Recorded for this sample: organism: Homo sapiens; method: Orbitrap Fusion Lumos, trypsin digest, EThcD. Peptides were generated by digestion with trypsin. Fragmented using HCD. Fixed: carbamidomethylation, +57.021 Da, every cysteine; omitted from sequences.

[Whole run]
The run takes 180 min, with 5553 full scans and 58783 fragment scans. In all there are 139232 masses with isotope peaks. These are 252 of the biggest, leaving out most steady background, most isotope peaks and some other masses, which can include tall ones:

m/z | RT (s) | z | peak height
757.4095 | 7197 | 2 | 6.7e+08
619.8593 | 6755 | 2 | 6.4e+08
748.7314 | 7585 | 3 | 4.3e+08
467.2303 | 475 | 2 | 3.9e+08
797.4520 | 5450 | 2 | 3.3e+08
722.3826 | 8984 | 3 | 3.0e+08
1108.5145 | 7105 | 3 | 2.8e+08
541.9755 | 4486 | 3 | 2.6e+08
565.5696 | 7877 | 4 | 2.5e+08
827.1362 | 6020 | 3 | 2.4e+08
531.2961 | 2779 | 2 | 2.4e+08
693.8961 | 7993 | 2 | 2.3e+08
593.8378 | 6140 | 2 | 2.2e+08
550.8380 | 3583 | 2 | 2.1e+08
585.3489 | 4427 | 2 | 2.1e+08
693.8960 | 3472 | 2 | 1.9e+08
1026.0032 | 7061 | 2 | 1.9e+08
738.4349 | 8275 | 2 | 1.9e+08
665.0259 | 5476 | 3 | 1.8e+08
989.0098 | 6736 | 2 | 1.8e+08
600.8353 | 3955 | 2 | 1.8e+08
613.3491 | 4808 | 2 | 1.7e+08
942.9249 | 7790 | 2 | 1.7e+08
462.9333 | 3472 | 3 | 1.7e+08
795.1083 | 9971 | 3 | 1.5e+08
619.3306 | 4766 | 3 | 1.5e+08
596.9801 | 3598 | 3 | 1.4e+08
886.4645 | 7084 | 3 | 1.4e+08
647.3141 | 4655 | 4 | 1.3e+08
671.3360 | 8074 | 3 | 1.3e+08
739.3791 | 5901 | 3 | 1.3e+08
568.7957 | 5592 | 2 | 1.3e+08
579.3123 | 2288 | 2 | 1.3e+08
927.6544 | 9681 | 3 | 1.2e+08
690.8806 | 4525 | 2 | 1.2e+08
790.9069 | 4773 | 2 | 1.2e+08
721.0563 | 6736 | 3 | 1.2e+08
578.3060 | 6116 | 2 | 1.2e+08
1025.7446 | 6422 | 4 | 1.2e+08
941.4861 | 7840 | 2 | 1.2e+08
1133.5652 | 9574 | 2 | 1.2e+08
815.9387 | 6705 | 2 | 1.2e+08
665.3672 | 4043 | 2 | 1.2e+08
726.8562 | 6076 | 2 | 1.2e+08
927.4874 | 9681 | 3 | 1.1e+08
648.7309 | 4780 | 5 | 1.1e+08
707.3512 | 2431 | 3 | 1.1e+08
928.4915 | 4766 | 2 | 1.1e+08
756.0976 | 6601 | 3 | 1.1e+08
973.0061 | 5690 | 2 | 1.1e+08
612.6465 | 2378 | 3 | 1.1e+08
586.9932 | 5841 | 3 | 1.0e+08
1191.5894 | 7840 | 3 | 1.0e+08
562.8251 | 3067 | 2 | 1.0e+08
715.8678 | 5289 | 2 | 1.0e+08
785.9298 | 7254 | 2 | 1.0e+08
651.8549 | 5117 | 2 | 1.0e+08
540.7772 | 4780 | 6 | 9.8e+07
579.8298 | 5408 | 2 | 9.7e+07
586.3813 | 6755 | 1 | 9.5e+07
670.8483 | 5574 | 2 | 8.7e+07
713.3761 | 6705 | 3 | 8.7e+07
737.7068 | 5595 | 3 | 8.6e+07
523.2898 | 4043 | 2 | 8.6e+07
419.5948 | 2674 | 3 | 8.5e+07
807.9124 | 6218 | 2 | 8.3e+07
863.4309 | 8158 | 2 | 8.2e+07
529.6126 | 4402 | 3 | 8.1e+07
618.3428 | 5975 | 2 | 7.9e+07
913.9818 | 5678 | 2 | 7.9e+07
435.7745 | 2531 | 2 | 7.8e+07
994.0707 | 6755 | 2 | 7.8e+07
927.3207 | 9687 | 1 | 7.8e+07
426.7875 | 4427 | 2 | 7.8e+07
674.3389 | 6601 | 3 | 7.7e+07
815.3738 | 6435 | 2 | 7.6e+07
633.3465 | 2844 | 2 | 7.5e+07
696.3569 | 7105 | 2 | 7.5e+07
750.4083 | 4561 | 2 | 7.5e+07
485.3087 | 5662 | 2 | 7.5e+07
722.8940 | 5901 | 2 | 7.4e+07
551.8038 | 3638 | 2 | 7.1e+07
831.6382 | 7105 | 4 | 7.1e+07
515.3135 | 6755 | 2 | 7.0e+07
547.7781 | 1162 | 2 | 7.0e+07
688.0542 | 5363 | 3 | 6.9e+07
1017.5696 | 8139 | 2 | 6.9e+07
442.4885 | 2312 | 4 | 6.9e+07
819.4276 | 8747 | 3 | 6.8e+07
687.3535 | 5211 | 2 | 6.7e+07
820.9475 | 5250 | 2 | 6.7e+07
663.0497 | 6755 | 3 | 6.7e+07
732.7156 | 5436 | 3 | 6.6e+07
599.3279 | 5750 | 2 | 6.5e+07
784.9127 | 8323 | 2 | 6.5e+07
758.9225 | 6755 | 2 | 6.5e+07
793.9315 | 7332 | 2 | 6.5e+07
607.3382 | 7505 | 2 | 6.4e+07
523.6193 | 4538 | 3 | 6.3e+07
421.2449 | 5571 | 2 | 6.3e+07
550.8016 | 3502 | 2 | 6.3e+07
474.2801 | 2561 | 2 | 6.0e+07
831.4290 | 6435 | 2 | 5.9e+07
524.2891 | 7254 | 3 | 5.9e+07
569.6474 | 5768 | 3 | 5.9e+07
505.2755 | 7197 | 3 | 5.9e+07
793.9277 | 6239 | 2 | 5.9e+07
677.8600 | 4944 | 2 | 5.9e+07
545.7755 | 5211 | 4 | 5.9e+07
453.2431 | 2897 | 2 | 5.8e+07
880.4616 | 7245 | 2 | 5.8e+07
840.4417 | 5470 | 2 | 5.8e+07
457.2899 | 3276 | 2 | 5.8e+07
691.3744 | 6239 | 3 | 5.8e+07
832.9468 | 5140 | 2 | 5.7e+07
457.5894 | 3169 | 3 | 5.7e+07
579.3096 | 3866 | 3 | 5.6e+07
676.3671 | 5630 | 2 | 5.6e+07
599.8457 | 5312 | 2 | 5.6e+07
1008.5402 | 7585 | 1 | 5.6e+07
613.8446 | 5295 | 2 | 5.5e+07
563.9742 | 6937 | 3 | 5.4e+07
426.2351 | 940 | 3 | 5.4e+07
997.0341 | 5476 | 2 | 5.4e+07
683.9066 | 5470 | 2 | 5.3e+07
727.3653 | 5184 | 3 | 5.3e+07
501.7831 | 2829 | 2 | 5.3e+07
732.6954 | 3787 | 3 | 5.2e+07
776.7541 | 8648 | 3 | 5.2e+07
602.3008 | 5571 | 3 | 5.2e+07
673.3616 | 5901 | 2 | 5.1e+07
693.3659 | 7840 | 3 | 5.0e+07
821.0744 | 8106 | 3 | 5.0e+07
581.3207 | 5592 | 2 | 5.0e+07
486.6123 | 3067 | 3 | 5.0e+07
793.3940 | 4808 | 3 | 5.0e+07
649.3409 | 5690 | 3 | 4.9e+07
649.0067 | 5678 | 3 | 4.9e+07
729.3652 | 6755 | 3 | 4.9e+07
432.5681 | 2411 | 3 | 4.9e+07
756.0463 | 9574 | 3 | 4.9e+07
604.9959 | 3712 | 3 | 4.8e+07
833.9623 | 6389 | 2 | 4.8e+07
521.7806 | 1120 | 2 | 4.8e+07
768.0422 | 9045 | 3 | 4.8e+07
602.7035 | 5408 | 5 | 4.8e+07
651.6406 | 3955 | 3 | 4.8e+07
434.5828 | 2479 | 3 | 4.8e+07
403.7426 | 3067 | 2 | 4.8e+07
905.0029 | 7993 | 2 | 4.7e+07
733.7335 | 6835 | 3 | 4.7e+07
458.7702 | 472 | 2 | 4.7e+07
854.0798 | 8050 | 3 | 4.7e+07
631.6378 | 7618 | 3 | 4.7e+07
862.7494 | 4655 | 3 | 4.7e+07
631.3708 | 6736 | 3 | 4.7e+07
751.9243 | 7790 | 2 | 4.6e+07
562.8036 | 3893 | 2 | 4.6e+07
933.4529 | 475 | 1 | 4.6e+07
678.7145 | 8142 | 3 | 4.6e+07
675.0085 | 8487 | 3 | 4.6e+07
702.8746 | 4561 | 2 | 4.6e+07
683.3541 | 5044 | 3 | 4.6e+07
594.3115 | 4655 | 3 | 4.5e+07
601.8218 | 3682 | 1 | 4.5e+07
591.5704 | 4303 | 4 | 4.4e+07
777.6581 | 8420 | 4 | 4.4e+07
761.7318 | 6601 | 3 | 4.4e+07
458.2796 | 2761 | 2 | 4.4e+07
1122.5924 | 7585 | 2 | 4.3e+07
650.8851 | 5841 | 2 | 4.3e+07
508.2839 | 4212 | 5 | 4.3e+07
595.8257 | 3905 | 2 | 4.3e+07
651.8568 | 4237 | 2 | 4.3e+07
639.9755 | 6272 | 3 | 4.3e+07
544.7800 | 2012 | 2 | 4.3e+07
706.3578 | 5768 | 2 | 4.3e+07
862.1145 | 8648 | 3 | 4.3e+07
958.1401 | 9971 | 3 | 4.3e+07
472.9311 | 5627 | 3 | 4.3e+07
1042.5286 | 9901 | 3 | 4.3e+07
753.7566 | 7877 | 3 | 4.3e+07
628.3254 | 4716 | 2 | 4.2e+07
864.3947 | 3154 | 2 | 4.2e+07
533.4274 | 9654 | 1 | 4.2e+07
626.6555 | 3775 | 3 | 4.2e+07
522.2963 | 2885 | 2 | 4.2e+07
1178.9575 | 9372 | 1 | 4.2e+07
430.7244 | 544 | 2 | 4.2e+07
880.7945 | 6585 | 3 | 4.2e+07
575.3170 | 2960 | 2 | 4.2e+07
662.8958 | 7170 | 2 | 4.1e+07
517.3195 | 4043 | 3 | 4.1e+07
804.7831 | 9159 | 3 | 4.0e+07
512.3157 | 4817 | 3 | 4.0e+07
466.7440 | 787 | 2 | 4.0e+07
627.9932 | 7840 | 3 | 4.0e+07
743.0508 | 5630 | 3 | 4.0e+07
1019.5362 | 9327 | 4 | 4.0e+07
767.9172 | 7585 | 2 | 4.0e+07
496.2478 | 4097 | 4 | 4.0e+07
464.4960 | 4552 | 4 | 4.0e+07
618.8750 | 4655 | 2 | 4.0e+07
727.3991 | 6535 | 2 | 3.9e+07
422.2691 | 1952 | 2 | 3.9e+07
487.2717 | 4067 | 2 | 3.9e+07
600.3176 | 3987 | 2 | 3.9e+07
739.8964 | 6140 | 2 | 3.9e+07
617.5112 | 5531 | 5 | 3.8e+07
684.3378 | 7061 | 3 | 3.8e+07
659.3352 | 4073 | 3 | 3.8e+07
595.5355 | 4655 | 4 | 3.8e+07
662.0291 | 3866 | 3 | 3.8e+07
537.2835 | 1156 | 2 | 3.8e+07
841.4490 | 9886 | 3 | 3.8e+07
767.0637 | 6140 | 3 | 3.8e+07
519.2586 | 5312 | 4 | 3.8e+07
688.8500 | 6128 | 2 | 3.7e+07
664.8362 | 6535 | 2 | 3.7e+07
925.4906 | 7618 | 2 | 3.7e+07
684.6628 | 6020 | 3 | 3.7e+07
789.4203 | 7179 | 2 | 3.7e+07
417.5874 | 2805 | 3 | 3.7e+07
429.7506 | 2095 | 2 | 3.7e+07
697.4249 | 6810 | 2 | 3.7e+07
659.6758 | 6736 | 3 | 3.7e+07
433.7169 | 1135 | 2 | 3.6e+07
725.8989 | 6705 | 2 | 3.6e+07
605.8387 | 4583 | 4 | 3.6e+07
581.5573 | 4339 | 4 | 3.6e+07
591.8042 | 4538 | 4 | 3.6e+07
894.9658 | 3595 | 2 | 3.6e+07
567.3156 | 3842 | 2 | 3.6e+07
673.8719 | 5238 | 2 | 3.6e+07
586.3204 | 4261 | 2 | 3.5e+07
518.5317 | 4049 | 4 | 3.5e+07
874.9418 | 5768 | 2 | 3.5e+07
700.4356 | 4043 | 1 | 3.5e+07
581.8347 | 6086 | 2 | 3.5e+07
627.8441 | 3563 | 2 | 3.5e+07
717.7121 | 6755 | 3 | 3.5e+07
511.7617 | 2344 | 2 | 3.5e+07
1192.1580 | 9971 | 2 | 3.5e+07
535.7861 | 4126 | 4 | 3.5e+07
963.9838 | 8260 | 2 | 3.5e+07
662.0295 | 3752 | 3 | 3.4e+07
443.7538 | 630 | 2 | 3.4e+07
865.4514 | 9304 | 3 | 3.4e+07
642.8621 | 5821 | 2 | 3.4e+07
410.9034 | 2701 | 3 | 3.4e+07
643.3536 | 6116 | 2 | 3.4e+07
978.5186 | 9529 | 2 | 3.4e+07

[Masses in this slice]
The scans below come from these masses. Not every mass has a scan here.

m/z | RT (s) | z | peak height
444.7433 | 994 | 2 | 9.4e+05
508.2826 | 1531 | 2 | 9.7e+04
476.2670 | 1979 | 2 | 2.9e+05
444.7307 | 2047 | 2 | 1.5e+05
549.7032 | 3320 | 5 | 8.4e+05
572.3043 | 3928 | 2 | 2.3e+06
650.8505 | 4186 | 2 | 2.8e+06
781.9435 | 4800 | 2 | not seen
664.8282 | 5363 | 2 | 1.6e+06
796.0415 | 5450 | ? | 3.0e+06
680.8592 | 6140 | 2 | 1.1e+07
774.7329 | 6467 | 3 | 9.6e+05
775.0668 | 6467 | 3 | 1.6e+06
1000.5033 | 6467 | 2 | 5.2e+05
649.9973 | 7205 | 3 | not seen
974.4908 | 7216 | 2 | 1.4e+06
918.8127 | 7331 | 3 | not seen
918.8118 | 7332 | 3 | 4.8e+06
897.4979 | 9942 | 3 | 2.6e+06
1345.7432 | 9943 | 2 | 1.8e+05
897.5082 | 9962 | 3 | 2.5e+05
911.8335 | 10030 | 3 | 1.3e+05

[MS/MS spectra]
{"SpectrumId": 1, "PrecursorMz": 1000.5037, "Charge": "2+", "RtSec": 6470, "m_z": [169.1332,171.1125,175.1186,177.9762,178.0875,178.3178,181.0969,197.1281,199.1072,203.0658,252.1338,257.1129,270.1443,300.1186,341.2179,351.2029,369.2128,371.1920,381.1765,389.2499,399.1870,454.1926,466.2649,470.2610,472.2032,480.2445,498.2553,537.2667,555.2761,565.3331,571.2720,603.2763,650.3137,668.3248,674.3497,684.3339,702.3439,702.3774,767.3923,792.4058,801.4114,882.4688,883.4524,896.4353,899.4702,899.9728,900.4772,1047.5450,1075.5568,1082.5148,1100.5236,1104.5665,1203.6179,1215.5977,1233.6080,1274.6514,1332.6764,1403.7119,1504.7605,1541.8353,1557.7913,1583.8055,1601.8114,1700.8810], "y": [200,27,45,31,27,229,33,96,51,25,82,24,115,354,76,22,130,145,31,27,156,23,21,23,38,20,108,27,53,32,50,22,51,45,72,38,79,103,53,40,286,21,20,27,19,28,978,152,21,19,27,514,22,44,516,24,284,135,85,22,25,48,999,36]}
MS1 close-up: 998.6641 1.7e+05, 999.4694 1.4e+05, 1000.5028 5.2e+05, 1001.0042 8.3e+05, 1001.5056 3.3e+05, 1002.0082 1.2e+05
Possible sequences:
1. SDPVPTAVEGFPTPSETLR | 0.99
Identified fragments:
int. PV-28	169.1332
int. AV	171.1125
y1	175.1186
int. PT-18	181.0969
int. PV	197.1281
int. PT	199.1072
b2	203.0658
int. PTA-18	252.1338
int. PTA	270.1443
b3	300.1186
int. VPTA	369.2128
a4	371.1920
b4-18	381.1765
y3	389.2499
b4	399.1870
int. PVPTA	466.2649
int. PTAVE	498.2553
int. PTAVEG	555.2761
int. PVPTAV	565.3331
b7-18	650.3137
b7	668.3248
y6	702.3774
b8	767.3923
y15-18^2	792.4058
y15^2	801.4114
y8-18	882.4688
y8-17	883.4524
b9	896.4353
y17^2	899.4702
y17^2+i	899.9728
y8	900.4772
y9	1047.5450
b11-18	1082.5148
b11	1100.5236
y10	1104.5665
y11-18	1215.5977
y11	1233.6080
y12	1332.6764
y13	1403.7119
y14	1504.7605
y15-18	1583.8055
y15	1601.8114
y16	1700.8810

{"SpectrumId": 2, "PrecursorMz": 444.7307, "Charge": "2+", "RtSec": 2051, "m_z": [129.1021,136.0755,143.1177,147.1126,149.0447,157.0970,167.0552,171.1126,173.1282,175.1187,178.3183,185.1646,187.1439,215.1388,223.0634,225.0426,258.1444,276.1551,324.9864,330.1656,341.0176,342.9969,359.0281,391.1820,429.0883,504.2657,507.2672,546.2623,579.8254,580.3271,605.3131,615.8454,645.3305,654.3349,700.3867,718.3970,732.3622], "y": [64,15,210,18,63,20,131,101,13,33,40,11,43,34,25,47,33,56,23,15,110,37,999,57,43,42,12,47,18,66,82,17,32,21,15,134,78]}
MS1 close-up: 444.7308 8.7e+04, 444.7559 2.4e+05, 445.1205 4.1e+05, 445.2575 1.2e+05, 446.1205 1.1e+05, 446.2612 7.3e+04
Possible sequences:
1. [+43.0058]-LSVNQER | 0.40
2. something unlisted | 0.60
Identified fragments:
a1	129.1021
b1	157.0970
y1	175.1187
y4	546.2623
y5	645.3305
y6	732.3622

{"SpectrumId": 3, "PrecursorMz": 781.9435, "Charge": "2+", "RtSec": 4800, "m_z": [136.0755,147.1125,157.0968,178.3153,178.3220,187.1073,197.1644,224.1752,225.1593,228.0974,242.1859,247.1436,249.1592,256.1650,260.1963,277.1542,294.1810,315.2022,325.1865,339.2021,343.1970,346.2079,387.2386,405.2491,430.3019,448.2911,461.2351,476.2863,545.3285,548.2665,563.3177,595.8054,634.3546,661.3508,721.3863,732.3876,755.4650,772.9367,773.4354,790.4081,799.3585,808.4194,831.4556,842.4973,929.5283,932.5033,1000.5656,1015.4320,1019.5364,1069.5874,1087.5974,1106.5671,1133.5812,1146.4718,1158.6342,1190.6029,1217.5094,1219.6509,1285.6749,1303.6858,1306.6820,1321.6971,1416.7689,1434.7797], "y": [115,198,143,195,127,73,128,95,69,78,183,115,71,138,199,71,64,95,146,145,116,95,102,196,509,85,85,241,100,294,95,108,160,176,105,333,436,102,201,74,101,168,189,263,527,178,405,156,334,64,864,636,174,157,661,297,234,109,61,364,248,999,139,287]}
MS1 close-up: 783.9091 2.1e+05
Possible sequences:
1. KLYASASSPLDGLIK | 0.99
Identified fragments:
imm Y	136.0755
y1	147.1125
b2-18	224.1752
b2-17	225.1593
b2	242.1859
int. LY-28	249.1592
y2	260.1963
int. LY	277.1542
b3-18	387.2386
b3	405.2491
y4	430.3019
a4	448.2911
b4	476.2863
y5	545.3285
b5	563.3177
b12^2	595.8054
b6	634.3546
y13^2	661.3508
b7	721.3863
y7	755.4650
precursor-18^2	772.9367
precursor-17^2	773.4354
b8-18	790.4081
b8	808.4194
y8	842.4973
y9	929.5283
y10	1000.5656
y11-18	1069.5874
y11	1087.5974
b11	1133.5812
y12	1158.6342
b12	1190.6029
b13-18	1285.6749
b13	1303.6858
y13	1321.6971
b14	1416.7689
y14	1434.7797

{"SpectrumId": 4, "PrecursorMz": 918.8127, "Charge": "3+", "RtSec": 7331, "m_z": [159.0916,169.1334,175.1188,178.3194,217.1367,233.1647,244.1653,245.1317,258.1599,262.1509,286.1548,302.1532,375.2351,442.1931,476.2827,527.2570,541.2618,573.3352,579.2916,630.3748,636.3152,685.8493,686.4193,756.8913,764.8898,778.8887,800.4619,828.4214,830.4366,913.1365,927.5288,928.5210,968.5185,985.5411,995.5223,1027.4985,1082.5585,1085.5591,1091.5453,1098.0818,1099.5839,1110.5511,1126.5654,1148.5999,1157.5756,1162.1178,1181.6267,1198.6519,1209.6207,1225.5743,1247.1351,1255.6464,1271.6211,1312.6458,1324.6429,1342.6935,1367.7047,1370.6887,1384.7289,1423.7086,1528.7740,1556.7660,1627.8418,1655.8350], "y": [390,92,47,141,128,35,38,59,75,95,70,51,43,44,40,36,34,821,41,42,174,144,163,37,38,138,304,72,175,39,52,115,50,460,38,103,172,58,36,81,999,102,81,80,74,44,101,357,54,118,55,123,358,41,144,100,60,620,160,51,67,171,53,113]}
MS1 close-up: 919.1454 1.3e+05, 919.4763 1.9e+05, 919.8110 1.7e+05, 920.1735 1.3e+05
Possible sequences:
1. LMGMQLRPSAGEVWVNGQNLPTLSR | 0.99
Identified fragments:
imm W	159.0916
y1	175.1188
a2	217.1367
b2	245.1317
int. VW-28	258.1599
y2	262.1509
int. VW	286.1548
b3	302.1532
y3	375.2351
int. PSAGE	442.1931
y4	476.2827
int. PSAGEV	541.2618
y5	573.3352
b12^2	636.3152
b13^2	685.8493
y6	686.4193
b14^2	778.8887
y7	800.4619
b15^2	828.4214
b7	830.4366
precursor-17^3	913.1365
y8	928.5210
y9-17	968.5185
y9	985.5411
y10-17	1082.5585
b10	1085.5591
b20^2	1091.5453
y10	1099.5839
y11-17	1181.6267
y11	1198.6519
b23^2	1247.1351
y23^2	1255.6464
b12	1271.6211
y24-17^2	1312.6458
a13	1342.6935
y12-17	1367.7047
b13	1370.6887
y12	1384.7289
a14	1528.7740
b14	1556.7660
a15	1627.8418
b15	1655.8350

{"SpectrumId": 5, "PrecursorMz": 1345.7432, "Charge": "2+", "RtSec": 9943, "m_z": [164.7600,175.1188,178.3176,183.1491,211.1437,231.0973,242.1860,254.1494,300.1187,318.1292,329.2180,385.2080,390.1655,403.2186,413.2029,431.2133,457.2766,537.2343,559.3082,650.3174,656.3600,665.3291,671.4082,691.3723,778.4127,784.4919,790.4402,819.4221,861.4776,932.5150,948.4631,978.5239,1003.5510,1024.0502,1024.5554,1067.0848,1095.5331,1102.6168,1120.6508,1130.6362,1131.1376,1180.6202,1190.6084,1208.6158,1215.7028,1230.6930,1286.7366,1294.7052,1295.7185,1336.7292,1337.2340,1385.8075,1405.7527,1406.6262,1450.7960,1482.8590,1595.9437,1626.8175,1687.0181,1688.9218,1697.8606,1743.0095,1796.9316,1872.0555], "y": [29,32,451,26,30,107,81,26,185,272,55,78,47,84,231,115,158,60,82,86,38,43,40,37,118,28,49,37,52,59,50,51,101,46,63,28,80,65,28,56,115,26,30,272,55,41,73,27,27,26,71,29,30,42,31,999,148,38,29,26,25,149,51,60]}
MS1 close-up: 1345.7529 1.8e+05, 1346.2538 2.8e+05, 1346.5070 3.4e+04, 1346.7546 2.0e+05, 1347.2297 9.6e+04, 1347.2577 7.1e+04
Possible sequences:
1. TESLKPYEFIPVALVAAAVSTGTGIR | 0.99
Identified fragments:
y1	175.1188
int. IP-28	183.1491
int. IP	211.1437
b2	231.0973
int. LK	242.1860
b3-18	300.1187
b3	318.1292
int. SLK	329.2180
int. PYE	390.1655
a4	403.2186
b4-18	413.2029
b4	431.2133
int. FIPV	457.2766
int. PYEF	537.2343
b5	559.3082
int. PYEFI	650.3174
b6	656.3600
y7	691.3723
y8	790.4402
b7	819.4221
y9	861.4776
y10	932.5150
b8	948.4631
y11	1003.5510
b9	1095.5331
y12	1102.6168
y22^2	1130.6362
y22^2+i	1131.1376
a10	1180.6202
b10-18	1190.6084
b10	1208.6158
y13	1215.7028
y24^2	1230.6930
y14	1286.7366
precursor-18^2	1336.7292
precursor-17^2	1337.2340
y15	1385.8075
y16	1482.8590
y17	1595.9437
y18	1743.0095
y19	1872.0555

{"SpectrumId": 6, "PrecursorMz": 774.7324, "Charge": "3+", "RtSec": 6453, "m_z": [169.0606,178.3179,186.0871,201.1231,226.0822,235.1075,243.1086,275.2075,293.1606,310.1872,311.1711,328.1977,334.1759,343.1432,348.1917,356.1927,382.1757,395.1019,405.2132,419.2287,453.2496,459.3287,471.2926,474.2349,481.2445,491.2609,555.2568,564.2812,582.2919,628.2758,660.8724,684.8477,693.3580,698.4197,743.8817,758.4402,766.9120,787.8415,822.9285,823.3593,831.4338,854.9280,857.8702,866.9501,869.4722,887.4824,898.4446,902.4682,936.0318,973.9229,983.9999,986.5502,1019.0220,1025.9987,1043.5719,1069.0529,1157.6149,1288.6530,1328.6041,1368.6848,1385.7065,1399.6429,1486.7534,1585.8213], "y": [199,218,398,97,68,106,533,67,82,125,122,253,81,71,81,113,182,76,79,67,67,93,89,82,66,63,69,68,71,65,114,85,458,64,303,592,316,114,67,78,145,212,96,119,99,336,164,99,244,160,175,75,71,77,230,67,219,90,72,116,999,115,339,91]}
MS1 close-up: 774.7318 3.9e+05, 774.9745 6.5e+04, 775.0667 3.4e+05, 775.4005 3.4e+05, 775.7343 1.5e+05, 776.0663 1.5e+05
Possible sequences:
1. GQGIYAFVTPMNGVEPSDALKK | 0.99
Identified fragments:
b2-17	169.0606
b2	186.0871
int. VT	201.1231
b3-17	226.0822
int. YA	235.1075
b3	243.1086
y2	275.2075
a4	328.1977
int. GIY	334.1759
int. PMN	343.1432
int. IYA	348.1917
b4	356.1927
int. YAF	382.1757
int. GIYA	405.2132
int. AFVT	419.2287
y4	459.3287
int. YAFV	481.2445
int. PMNGVE	628.2758
y13-17^2	684.8477
y13^2	693.3580
y14^2	743.8817
y7	758.4402
y16^2	866.9501
y8-18	869.4722
y8	887.4824
y17^2	902.4682
y18^2	983.9999
y9	986.5502
y10	1043.5719
y20^2	1069.0529
y11	1157.6149
y12	1288.6530
y13-17	1368.6848
y13	1385.7065
y14	1486.7534
y15	1585.8213

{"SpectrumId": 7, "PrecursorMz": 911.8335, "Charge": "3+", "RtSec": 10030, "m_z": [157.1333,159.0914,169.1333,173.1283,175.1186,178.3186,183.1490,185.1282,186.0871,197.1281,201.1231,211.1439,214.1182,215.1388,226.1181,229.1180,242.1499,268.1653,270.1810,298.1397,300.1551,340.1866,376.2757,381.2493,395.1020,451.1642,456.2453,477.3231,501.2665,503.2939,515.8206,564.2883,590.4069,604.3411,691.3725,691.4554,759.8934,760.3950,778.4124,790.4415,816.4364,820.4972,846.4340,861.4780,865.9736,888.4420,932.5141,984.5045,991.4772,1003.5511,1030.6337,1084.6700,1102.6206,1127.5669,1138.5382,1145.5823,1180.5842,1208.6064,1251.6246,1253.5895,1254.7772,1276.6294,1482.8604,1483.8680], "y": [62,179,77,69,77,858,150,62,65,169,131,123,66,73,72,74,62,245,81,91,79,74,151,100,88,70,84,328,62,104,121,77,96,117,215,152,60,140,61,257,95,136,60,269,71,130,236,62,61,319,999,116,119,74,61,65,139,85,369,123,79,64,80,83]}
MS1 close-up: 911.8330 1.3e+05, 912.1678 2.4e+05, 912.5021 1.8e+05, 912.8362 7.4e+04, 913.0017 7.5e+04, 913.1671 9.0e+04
Compared with scan 5, the neutral mass is about 43.01 Da heavier. Recurring here: scan 5's y1, y7, y8, y9, y10, y11, y12 and y16. Shifted by that mass: that scan's b8 to 991.4772, b9 to 1138.5382, b10 to 1251.6246.
Possible sequences:
1. [+43.0058]-TESLKPYEFIPVALVAAAVSTGTGIR | 0.75
2. something unlisted | 0.25
Identified fragments:
y1	175.1186
int. AAA	214.1182
int. VAA	242.1499
int. PVA	268.1653
int. IPVA	381.2493
y5	503.2939
y6	604.3411
y7	691.3725
b13^2	759.8934
y8	790.4415
b14^2	816.4364
y9	861.4780
b15^2	865.9736
y10	932.5141
b8	991.4772
y11	1003.5511
y12	1102.6206
b9	1138.5382
b10	1251.6246
y16	1482.8604
y16+i	1483.8680

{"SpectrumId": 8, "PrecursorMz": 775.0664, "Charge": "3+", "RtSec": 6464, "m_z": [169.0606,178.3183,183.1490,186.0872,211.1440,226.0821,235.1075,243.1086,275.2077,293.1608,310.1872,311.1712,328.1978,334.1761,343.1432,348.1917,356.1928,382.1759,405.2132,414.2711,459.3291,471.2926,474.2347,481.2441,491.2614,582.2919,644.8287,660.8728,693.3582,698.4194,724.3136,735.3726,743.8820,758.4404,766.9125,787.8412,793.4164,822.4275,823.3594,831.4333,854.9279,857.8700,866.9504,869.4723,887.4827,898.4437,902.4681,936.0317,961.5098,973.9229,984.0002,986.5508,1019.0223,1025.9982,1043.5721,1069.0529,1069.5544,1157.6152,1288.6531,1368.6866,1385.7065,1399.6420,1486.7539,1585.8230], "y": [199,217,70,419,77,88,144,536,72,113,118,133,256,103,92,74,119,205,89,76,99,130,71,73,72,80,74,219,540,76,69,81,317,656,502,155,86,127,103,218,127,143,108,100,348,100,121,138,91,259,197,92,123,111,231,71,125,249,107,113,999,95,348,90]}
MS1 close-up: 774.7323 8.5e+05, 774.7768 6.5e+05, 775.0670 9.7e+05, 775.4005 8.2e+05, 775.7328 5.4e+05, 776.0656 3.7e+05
Possible sequences:
1. GQGIYAFVTPMNGVEPSDALKK via the M+1 peak | 0.99
Identified fragments:
b2-17	169.0606
b2	186.0872
b3-17	226.0821
int. YA	235.1075
b3	243.1086
y2	275.2077
a4	328.1978
int. GIY	334.1761
int. PMN	343.1432
int. IYA	348.1917
b4	356.1928
int. YAF	382.1759
int. GIYA	405.2132
y4	459.3291
int. YAFV	481.2441
y12^2	644.8287
y13^2	693.3582
y14-17^2	735.3726
y14^2	743.8820
y7	758.4404
y15^2	793.4164
y16^2	866.9504
y8-18	869.4723
y8	887.4827
y17^2	902.4681
y18^2	984.0002
y9	986.5508
y10	1043.5721
y20^2	1069.0529
y20^2+i	1069.5544
y11	1157.6152
y12	1288.6531
y13-17	1368.6866
y13	1385.7065
y14	1486.7539
y15	1585.8230

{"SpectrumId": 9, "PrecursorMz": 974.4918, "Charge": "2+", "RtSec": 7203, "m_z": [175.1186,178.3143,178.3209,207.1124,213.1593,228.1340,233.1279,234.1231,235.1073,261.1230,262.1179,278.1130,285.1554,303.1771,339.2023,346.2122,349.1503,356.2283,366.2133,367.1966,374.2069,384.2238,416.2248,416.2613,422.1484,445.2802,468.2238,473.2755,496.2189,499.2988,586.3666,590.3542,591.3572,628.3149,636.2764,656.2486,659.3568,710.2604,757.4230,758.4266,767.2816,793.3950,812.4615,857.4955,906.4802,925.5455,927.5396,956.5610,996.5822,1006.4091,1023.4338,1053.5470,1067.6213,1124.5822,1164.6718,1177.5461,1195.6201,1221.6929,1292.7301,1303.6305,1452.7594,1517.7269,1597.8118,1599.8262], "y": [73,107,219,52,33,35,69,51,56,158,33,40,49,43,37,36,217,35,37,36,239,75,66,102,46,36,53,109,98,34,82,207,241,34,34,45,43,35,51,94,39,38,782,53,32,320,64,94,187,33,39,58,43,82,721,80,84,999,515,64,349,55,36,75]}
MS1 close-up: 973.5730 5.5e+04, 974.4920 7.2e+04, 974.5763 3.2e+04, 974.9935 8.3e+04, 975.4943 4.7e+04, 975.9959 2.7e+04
Possible sequences:
1. AYNFCAGPAALPEAVLQR | 0.99
Identified fragments:
y1	175.1186
a2	207.1124
int. VL	213.1593
int. NF-28	234.1231
b2	235.1073
int. NF	262.1179
int. YN	278.1130
y2	303.1771
b3	349.1503
y3	416.2613
int. NFC	422.1484
a4	468.2238
b4	496.2189
y5	586.3666
b5	656.2486
b6-17	710.2604
b7-17	767.2816
y7	812.4615
y8	925.5455
y9	996.5822
b10-17	1006.4091
b10	1023.4338
y10	1067.6213
y11	1164.6718
y12	1221.6929
y13	1292.7301
y14	1452.7594
y15	1599.8262

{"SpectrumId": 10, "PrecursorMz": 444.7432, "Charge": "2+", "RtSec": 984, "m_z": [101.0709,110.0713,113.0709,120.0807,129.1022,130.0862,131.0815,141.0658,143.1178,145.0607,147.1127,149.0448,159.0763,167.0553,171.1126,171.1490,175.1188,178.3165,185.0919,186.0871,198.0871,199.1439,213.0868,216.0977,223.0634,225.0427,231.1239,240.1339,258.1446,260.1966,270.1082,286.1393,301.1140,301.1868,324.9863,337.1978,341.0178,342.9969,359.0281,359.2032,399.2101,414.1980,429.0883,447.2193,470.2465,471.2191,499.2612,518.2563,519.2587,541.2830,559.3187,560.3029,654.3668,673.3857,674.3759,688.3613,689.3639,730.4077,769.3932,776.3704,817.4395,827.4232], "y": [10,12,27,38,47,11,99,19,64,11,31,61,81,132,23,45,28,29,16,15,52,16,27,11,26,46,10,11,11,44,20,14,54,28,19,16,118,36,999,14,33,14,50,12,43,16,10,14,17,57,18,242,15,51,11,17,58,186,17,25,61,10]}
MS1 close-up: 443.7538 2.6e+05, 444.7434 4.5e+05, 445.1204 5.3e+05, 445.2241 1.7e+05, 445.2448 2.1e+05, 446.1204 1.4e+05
Possible sequences:
1. ASGIDGQLK | 0.50
2. ASGLDGQLK | 0.50
Identified fragments, assuming the first:
imm Q	101.0709
y1-18	129.1022
y1-17	130.0862
a2	131.0815
b2-18	141.0658
y1	147.1127
b2	159.0763
b3-18	198.0871
b3	216.0977
int. SGI-18	240.1339
int. SGI	258.1446
y2	260.1966
int. GID	286.1393
int. DGQ	301.1140
y6^2	337.1978
int. IDGQ	414.1980
y5	560.3029
y6	673.3857
y7	730.4077
y8	817.4395
Another precursor seems to contribute: KHAGEFNAGPDIAASHR/4 at m/z 445.22, with y1 175.1188, y3 399.2101, y4 470.2465, y5 541.2830, y6 654.3668, y7 769.3932

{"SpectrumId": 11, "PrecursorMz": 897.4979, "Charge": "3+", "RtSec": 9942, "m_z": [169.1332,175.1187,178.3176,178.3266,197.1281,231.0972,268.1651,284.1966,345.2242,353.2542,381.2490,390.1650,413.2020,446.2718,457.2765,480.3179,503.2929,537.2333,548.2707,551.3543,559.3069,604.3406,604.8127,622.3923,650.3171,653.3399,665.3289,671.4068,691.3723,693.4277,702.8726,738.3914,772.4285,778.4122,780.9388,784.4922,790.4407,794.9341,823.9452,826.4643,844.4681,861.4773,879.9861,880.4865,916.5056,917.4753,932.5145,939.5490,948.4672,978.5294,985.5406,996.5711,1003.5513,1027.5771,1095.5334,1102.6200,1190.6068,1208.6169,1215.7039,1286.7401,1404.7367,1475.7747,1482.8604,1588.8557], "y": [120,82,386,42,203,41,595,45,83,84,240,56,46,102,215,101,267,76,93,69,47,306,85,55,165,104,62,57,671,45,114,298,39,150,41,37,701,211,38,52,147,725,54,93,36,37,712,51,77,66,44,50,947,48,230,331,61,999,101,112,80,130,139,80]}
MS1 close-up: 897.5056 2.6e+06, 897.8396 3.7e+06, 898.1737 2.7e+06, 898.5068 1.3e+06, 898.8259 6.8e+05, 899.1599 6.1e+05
Same neutral mass as scan 5, in a different charge state and at about the same time. Recurring here: that scan's y8, y9, y10, y11, y12, y13, y14 and y16.
Possible sequences:
1. TESLKPYEFIPVALVAAAVSTGTGIR | 0.99
Identified fragments:
int. PV-28	169.1332
y1	175.1187
int. PV	197.1281
b2	231.0972
int. PVA	268.1651
int. VAL	284.1966
y3	345.2242
int. IPVA	381.2490
int. PYE	390.1650
b4-18	413.2020
y4	446.2718
int. FIPV	457.2765
int. PVALV	480.3179
y5	503.2929
int. PYEF	537.2333
b9^2	548.2707
int. PVALVA	551.3543
b5	559.3069
y6	604.3406
b10^2	604.8127
int. PYEFI	650.3171
b11^2	653.3399
y7	691.3723
b12^2	702.8726
b13^2	738.3914
y8-18	772.4285
y8	790.4407
b14^2	794.9341
b15^2	844.4681
y9	861.4773
b16^2	879.9861
b16^2+i	880.4865
y10	932.5145
b8	948.4672
y11-18	985.5406
y11	1003.5513
b9	1095.5334
y12	1102.6200
b10-18	1190.6068
b10	1208.6169
y13	1215.7039
y14	1286.7401
b12	1404.7367
b13	1475.7747
y16	1482.8604
b14	1588.8557

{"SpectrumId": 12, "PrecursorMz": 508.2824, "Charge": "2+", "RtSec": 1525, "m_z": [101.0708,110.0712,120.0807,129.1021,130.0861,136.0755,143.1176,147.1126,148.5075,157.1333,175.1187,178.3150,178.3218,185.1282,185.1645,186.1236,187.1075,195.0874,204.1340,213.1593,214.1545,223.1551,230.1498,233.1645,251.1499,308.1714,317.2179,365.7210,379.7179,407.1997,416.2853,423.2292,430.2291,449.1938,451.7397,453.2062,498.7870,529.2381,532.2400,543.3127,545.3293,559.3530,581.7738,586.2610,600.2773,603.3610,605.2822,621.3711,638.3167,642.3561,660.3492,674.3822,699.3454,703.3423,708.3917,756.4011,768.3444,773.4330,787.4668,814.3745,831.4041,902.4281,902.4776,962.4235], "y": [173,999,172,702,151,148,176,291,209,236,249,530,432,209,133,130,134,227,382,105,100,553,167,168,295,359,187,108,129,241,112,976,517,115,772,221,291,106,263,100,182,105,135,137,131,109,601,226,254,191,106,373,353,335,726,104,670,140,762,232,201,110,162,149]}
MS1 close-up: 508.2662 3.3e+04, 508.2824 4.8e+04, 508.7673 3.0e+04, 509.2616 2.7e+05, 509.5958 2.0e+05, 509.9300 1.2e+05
Possible sequences:
1. IGHYEVLGK | 0.85
2. LGHYEVLGK | 0.15
Identified fragments, assuming the first:
imm H	110.0712
y1-18	129.1021
y1-17	130.0861
imm Y	136.0755
a2	143.1176
y1	147.1126
y2-18	186.1236
y2-17	187.1075
y2	204.1340
b3	308.1714
y3	317.2179
y4	416.2853
y7^2	423.2292
y8^2	451.7397
int. HYEV	529.2381
y5	545.3293
b5	600.2773
b6	699.3454
y6	708.3917
y8	902.4776
Another precursor seems to contribute: HILVTGHYGCGGVR/3 at m/z 509.26, with y1 175.1187, b2 251.1499, y6 605.2822, b6 621.3711, y7 768.3444, y9 962.4235

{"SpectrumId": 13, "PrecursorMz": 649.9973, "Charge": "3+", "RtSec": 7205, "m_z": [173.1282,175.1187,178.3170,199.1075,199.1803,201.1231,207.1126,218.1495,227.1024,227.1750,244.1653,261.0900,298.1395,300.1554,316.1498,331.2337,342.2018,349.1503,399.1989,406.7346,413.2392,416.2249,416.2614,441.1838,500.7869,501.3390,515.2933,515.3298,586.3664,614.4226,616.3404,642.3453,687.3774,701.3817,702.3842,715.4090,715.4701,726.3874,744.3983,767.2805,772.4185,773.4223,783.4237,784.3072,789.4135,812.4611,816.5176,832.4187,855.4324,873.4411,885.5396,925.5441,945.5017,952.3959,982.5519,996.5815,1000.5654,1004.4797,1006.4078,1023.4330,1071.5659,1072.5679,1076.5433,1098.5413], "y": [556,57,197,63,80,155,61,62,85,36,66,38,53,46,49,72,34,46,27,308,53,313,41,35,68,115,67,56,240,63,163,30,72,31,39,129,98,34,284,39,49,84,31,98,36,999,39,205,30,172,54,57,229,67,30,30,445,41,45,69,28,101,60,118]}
The same neutral mass as scan 9, in a different charge state and at about the same time. Shared peaks include scan 9's b3, b10, y1, y3, y5, y7, y8 and y9.
Possible sequences:
1. AYNFCAGPAALPEAVLQR | 0.99
Identified fragments:
y1	175.1187
a2	207.1126
int. PEA	298.1395
int. EAV	300.1554
b3	349.1503
y7^2	406.7346
int. EAVL	413.2392
y3	416.2614
y4	515.3298
y5	586.3664
y6	715.4090
b7-17	767.2805
b7	784.3072
y7	812.4611
y8	925.5441
b9	952.3959
y9	996.5815
b10-17	1006.4078
b10	1023.4330

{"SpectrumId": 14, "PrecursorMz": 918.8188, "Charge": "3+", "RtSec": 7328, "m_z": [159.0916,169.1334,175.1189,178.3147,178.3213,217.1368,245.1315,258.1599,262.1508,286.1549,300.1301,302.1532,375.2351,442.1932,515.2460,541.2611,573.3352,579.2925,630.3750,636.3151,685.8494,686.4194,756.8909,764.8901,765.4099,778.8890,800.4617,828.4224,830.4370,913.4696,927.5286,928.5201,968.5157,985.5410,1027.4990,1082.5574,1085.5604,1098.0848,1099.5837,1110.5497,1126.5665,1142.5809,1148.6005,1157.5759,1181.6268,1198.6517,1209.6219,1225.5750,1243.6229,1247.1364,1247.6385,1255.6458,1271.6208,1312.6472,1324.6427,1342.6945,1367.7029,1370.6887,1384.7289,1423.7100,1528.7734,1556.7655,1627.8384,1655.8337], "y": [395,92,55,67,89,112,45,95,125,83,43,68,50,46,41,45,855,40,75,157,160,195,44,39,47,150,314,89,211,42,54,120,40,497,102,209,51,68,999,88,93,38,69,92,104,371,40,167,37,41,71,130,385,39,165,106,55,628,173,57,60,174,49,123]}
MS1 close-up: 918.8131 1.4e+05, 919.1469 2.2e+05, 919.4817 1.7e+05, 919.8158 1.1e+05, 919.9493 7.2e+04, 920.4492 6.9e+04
Same precursor as scan 4 and at about the same time. Shared peaks include that scan's y6, y7, y8, y9, y10, y11, y12 and y23^2.
Possible sequences:
1. LMGMQLRPSAGEVWVNGQNLPTLSR | 0.90
Identified fragments:
imm W	159.0916
y1	175.1189
a2	217.1368
b2	245.1315
int. VW-28	258.1599
y2	262.1508
int. VW	286.1549
int. NGQ	300.1301
b3	302.1532
y3	375.2351
int. PSAGE	442.1932
int. PSAGEV	541.2611
y5	573.3352
b12^2	636.3151
b13^2	685.8494
y6	686.4194
b14^2	778.8890
y7	800.4617
b15^2	828.4224
b7	830.4370
y8	928.5201
y9-17	968.5157
y9	985.5410
y10-17	1082.5574
b10	1085.5604
y10	1099.5837
b11	1142.5809
y11-17	1181.6268
y11	1198.6517
a12	1243.6229
b23^2	1247.1364
b23^2+i	1247.6385
y23^2	1255.6458
b12	1271.6208
y24-17^2	1312.6472
a13	1342.6945
y12-17	1367.7029
b13	1370.6887
y12	1384.7289
a14	1528.7734
b14	1556.7655
a15	1627.8384
b15	1655.8337

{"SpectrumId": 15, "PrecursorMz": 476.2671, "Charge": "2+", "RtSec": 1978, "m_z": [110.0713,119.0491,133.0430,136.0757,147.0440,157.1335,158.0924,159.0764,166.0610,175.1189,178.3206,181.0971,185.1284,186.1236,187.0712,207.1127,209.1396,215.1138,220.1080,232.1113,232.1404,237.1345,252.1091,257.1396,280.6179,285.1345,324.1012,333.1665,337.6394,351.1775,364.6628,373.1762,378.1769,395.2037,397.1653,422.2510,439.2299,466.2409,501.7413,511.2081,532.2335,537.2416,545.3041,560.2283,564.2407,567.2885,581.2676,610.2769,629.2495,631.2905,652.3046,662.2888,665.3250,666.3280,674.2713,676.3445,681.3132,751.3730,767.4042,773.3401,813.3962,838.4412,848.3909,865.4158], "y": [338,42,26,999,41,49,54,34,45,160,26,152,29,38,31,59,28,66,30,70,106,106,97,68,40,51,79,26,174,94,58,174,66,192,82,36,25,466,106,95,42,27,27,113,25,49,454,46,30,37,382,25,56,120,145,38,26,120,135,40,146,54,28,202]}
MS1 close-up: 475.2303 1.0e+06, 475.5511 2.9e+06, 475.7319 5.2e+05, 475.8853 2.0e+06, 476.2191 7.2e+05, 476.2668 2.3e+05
Possible sequences:
1. LASLQYTR | 0.99
Identified fragments:
imm Y	136.0757
a2	157.1335
y1-17	158.0924
y1	175.1189
b2	185.1284
y3	439.2299
y4	567.2885
y6	767.4042
y7	838.4412
Another precursor seems to contribute: YCVHNVADAYGR/3 at m/z 475.55, with y2 232.1404, b2 324.1012, y3 395.2037, y4 466.2409, b4 560.2283, y5 581.2676, y6 652.3046, b5 674.2713, y7 751.3730, b6 773.3401, y8 865.4158

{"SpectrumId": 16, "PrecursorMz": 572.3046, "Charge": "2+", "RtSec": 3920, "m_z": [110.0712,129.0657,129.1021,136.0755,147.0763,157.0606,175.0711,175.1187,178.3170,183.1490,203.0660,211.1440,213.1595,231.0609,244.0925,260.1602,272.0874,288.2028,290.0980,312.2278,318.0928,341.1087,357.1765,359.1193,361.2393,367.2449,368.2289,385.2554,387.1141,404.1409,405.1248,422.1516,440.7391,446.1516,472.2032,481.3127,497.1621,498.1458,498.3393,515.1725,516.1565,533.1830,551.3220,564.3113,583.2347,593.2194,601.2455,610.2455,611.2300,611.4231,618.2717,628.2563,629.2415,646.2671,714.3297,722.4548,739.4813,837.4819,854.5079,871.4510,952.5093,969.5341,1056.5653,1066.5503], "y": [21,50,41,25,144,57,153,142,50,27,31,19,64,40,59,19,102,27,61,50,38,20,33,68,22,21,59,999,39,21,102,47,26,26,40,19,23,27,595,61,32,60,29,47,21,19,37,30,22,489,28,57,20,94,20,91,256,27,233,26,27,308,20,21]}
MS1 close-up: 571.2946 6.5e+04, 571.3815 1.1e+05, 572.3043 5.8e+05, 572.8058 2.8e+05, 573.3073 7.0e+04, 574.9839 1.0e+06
Possible sequences:
1. SSDDQLLPIR | 0.99
Identified fragments:
a2	147.0763
b2-18	157.0606
b2	175.0711
y1	175.1187
int. LP-28	183.1490
int. SD	203.0660
int. LP	211.1440
int. DD	231.0609
int. DQ	244.0925
b3-18	272.0874
y2	288.2028
b3	290.0980
int. SDD	318.0928
int. DQL	357.1765
int. DDQ	359.1193
y3-18	367.2449
y3-17	368.2289
y3	385.2554
b4-18	387.1141
b4	405.1248
int. SDDQ	446.1516
int. DDQL	472.2032
y4-17	481.3127
y4	498.3393
b5-18	515.1725
b5-17	516.1565
b5	533.1830
y5	611.4231
a6	618.2717
b6-18	628.2563
b6-17	629.2415
b6	646.2671
y6-17	722.4548
y6	739.4813
y7-17	837.4819
y7	854.5079
y8-17	952.5093
y8	969.5341
y9	1056.5653

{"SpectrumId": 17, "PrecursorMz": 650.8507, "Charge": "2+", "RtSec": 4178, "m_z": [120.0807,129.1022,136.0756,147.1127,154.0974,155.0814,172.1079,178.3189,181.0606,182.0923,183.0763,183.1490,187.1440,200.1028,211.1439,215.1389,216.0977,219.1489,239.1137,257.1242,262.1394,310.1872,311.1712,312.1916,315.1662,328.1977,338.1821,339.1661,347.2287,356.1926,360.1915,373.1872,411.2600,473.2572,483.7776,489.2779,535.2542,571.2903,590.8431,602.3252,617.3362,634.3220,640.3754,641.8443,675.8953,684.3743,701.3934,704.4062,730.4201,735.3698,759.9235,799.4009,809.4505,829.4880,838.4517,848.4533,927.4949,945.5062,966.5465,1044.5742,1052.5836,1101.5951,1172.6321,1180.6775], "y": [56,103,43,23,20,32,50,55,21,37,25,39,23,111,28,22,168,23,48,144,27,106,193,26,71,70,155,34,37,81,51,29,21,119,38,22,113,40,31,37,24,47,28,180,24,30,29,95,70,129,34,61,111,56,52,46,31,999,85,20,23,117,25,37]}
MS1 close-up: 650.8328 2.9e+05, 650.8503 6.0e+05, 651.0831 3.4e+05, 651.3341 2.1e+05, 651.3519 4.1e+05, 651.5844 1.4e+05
Possible sequences:
1. QAGVPLTVCIDK | 0.99
Identified fragments:
y1-18	129.1022
y1	147.1127
a2	172.1079
b2-18	182.0923
b2-17	183.0763
int. PL-28	183.1490
int. LT-28	187.1440
b2	200.1028
int. PL	211.1439
int. LT	215.1389
b3-18	239.1137
b3	257.1242
y2	262.1394
int. PLT	312.1916
a4	328.1977
b4-18	338.1821
b4-17	339.1661
b4	356.1926
int. VCI	373.1872
int. VPLT	411.2600
y8^2	473.2572
y4	535.2542
int. PLTVC	571.2903
y5	634.3220
precursor-18^2	641.8443
int. PLTVCI	684.3743
y6	735.3698
y7	848.4533
y8-18	927.4949
y8	945.5062
y9	1044.5742
y10	1101.5951
y11	1172.6321
Another precursor seems to contribute: SQVFSTADDNQGAVTIHVLQGERK/4 at m/z 650.83, with b2 216.0977, b3 315.1662, y4 489.2779, y5 617.3362, y6 730.4201, y7 829.4880, y8 966.5465, y10 1180.6775

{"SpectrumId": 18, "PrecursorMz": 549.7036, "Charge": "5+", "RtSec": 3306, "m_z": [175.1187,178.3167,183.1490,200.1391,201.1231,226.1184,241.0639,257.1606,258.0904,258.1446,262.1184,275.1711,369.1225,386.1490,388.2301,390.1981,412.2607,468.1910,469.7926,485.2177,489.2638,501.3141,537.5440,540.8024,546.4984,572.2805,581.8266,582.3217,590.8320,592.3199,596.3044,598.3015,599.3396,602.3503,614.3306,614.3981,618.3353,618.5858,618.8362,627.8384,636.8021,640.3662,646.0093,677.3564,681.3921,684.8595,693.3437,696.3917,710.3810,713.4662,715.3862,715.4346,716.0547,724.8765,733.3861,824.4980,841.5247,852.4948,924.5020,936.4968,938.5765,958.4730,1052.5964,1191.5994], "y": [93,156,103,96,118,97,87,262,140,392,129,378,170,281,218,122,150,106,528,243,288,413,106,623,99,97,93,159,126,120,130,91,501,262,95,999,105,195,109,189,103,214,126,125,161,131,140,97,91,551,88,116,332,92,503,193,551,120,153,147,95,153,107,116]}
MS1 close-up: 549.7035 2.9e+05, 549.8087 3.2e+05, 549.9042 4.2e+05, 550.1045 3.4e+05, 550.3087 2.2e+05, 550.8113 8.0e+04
Possible sequences:
1. KLDLEPIDKQVPNAGHHHLLVDQK | 0.99
Identified fragments:
y2-18	257.1606
y2-17	258.1446
y2	275.1711
y3	390.1981
y4	489.2638
b10-18^2	581.8266
int. PIDKQ	582.3217
b10^2	590.8320
y10^2	592.3199
b5	599.3396
y5	602.3503
y11-18^2	618.8362
y11^2	627.8384
b11^2	640.3662
y17^3	646.0093
b18^3	677.3564
int. PIDKQV	681.3921
y12^2	684.8595
b6	696.3917
y6	715.4346
y19^3	716.0547
y13-17^2	724.8765
y13^2	733.3861
y7	852.4948
b8	924.5020
b9	1052.5964
Another precursor seems to contribute: CPQVLINVR/2 at m/z 549.81, with y1 175.1187, b2 258.0904, b3 386.1490, y3 388.2301, b4 485.2177, y4 501.3141, b5 598.3015, y5 614.3981, y6 713.4662, y7 841.5247, y8 938.5765

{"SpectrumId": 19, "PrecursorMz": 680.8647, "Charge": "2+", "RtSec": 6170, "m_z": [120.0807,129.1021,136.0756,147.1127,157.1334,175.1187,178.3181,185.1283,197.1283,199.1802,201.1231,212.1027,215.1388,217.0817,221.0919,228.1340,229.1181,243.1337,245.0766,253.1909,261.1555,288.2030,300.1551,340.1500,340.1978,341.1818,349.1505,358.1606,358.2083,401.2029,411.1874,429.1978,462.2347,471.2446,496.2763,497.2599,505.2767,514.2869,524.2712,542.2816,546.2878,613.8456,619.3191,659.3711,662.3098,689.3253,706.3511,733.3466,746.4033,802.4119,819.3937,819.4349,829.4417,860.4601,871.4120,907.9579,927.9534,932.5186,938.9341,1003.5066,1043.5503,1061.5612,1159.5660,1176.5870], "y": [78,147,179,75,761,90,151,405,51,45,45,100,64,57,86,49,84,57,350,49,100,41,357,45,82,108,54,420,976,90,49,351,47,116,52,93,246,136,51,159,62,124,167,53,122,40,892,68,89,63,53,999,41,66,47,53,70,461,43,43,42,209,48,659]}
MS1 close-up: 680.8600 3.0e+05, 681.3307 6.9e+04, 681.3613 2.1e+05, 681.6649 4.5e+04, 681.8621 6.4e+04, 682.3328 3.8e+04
Possible sequences:
1. ALDELLSNFPNK | 0.90
Identified fragments:
imm F	120.0807
y1-18	129.1021
y1	147.1127
a2	157.1334
b2	185.1283
int. LS	201.1231
int. PN	212.1027
int. EL-28	215.1388
int. DE-28	217.0817
int. LD	229.1181
int. EL	243.1337
int. DE	245.0766
y2	261.1555
b3	300.1551
int. LDE-18	340.1500
y3-18	340.1978
y3-17	341.1818
int. SNF	349.1505
int. LDE	358.1606
y3	358.2083
a4	401.2029
b4-18	411.1874
b4	429.1978
int. LSNF	462.2347
int. LDEL	471.2446
y4	505.2767
a5	514.2869
b5-18	524.2712
b5	542.2816
y5	619.3191
y6-17	689.3253
y6	706.3511
y7-17	802.4119
y7	819.4349
y8	932.5186
b9	1003.5066
y9-18	1043.5503
y9	1061.5612
y10-17	1159.5660
y10	1176.5870

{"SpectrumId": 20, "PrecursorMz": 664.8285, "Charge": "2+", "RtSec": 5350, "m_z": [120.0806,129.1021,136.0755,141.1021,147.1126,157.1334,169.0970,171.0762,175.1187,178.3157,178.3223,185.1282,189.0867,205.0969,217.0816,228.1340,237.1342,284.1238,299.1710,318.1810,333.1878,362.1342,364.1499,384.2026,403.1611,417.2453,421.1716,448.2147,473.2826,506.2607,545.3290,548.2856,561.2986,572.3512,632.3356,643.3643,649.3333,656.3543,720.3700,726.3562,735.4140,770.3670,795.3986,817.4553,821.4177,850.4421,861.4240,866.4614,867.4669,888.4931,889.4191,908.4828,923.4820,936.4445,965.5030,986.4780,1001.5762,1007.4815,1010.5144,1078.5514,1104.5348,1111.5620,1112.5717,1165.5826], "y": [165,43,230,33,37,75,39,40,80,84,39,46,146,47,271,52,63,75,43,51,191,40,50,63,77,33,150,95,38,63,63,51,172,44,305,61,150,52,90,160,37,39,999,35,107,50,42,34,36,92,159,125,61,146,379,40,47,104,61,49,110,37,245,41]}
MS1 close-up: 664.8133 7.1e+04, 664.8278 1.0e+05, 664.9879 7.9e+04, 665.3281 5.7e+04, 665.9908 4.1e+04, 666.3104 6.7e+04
Possible sequences:
1. SEFGIYALDTGR | 0.99
Identified fragments:
imm F	120.0806
imm Y	136.0755
int. AL-28	157.1334
y1	175.1187
int. AL	185.1282
a2	189.0867
int. FG	205.0969
b2	217.0816
int. FGI	318.1810
y3	333.1878
b3	364.1499
b4-18	403.1611
b4	421.1716
y4	448.2147
y5	561.2986
y6	632.3356
y7	795.3986
y8	908.4828
y9	965.5030
y10	1112.5717

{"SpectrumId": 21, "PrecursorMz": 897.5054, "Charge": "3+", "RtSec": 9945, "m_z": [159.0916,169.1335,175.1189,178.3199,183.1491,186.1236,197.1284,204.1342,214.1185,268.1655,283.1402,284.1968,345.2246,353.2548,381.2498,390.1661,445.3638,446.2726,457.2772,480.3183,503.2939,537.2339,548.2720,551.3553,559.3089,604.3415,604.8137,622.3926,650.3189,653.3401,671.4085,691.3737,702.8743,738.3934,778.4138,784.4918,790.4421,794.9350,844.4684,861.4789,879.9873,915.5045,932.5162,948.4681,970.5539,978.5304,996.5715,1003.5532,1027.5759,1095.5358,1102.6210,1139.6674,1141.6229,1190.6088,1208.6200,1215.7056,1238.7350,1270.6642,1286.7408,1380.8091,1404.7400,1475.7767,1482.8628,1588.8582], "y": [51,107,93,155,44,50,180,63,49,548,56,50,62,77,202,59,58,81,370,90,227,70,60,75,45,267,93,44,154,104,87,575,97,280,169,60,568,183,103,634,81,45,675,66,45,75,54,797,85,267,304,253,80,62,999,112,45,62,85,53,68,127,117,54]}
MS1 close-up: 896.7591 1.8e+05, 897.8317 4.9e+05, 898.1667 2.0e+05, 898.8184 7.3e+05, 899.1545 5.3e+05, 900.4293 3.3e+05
The same precursor as scan 11 and at about the same time. Recurring here: scan 11's y8, y9, y10, y11, y12, y13, y14 and y16.
Possible sequences:
1. TESLKPYEFIPVALVAAAVSTGTGIR | 0.90
Identified fragments:
int. PV-28	169.1335
y1	175.1189
int. PV	197.1284
int. AAA	214.1185
int. PVA	268.1655
int. VAL	284.1968
y3	345.2246
int. IPVA	381.2498
int. PYE	390.1661
y4	446.2726
int. PVALV	480.3183
y5	503.2939
int. PYEF	537.2339
b9^2	548.2720
int. PVALVA	551.3553
b5	559.3089
y6	604.3415
b10^2	604.8137
int. PYEFI	650.3189
b11^2	653.3401
y7	691.3737
b12^2	702.8743
b13^2	738.3934
y8	790.4421
b14^2	794.9350
b15^2	844.4684
y9	861.4789
b16^2	879.9873
b17^2	915.5045
y10	932.5162
b8	948.4681
y11	1003.5532
b9	1095.5358
y12	1102.6210
b10-18	1190.6088
b10	1208.6200
y13	1215.7056
y14	1286.7408
b12	1404.7400
b13	1475.7767
y16	1482.8628
b14	1588.8582

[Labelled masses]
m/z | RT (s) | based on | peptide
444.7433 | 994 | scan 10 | ASGIDGQLK (I or L uncertain)
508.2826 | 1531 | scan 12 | IGHYEVLGK
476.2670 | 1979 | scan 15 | LASLQYTR
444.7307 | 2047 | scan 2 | [+43.0058]-LSVNQER (only a guess)
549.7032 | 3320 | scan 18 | KLDLEPIDKQVPNAGHHHLLVDQK
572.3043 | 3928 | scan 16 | SSDDQLLPIR
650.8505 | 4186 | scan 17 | QAGVPLTVCIDK
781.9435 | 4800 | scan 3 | KLYASASSPLDGLIK
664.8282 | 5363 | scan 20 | SEFGIYALDTGR
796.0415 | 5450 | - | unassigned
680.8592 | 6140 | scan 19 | ALDELLSNFPNK
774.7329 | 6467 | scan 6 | GQGIYAFVTPMNGVEPSDALKK
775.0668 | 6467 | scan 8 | GQGIYAFVTPMNGVEPSDALKK via the M+1 peak
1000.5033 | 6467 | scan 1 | SDPVPTAVEGFPTPSETLR
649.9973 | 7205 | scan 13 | AYNFCAGPAALPEAVLQR
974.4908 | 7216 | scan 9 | AYNFCAGPAALPEAVLQR
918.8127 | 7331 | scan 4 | LMGMQLRPSAGEVWVNGQNLPTLSR
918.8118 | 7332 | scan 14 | LMGMQLRPSAGEVWVNGQNLPTLSR
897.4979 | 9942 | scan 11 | TESLKPYEFIPVALVAAAVSTGTGIR
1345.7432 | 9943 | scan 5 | TESLKPYEFIPVALVAAAVSTGTGIR
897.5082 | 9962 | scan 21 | TESLKPYEFIPVALVAAAVSTGTGIR
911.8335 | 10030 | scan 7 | [+43.0058]-TESLKPYEFIPVALVAAAVSTGTGIR (uncertain)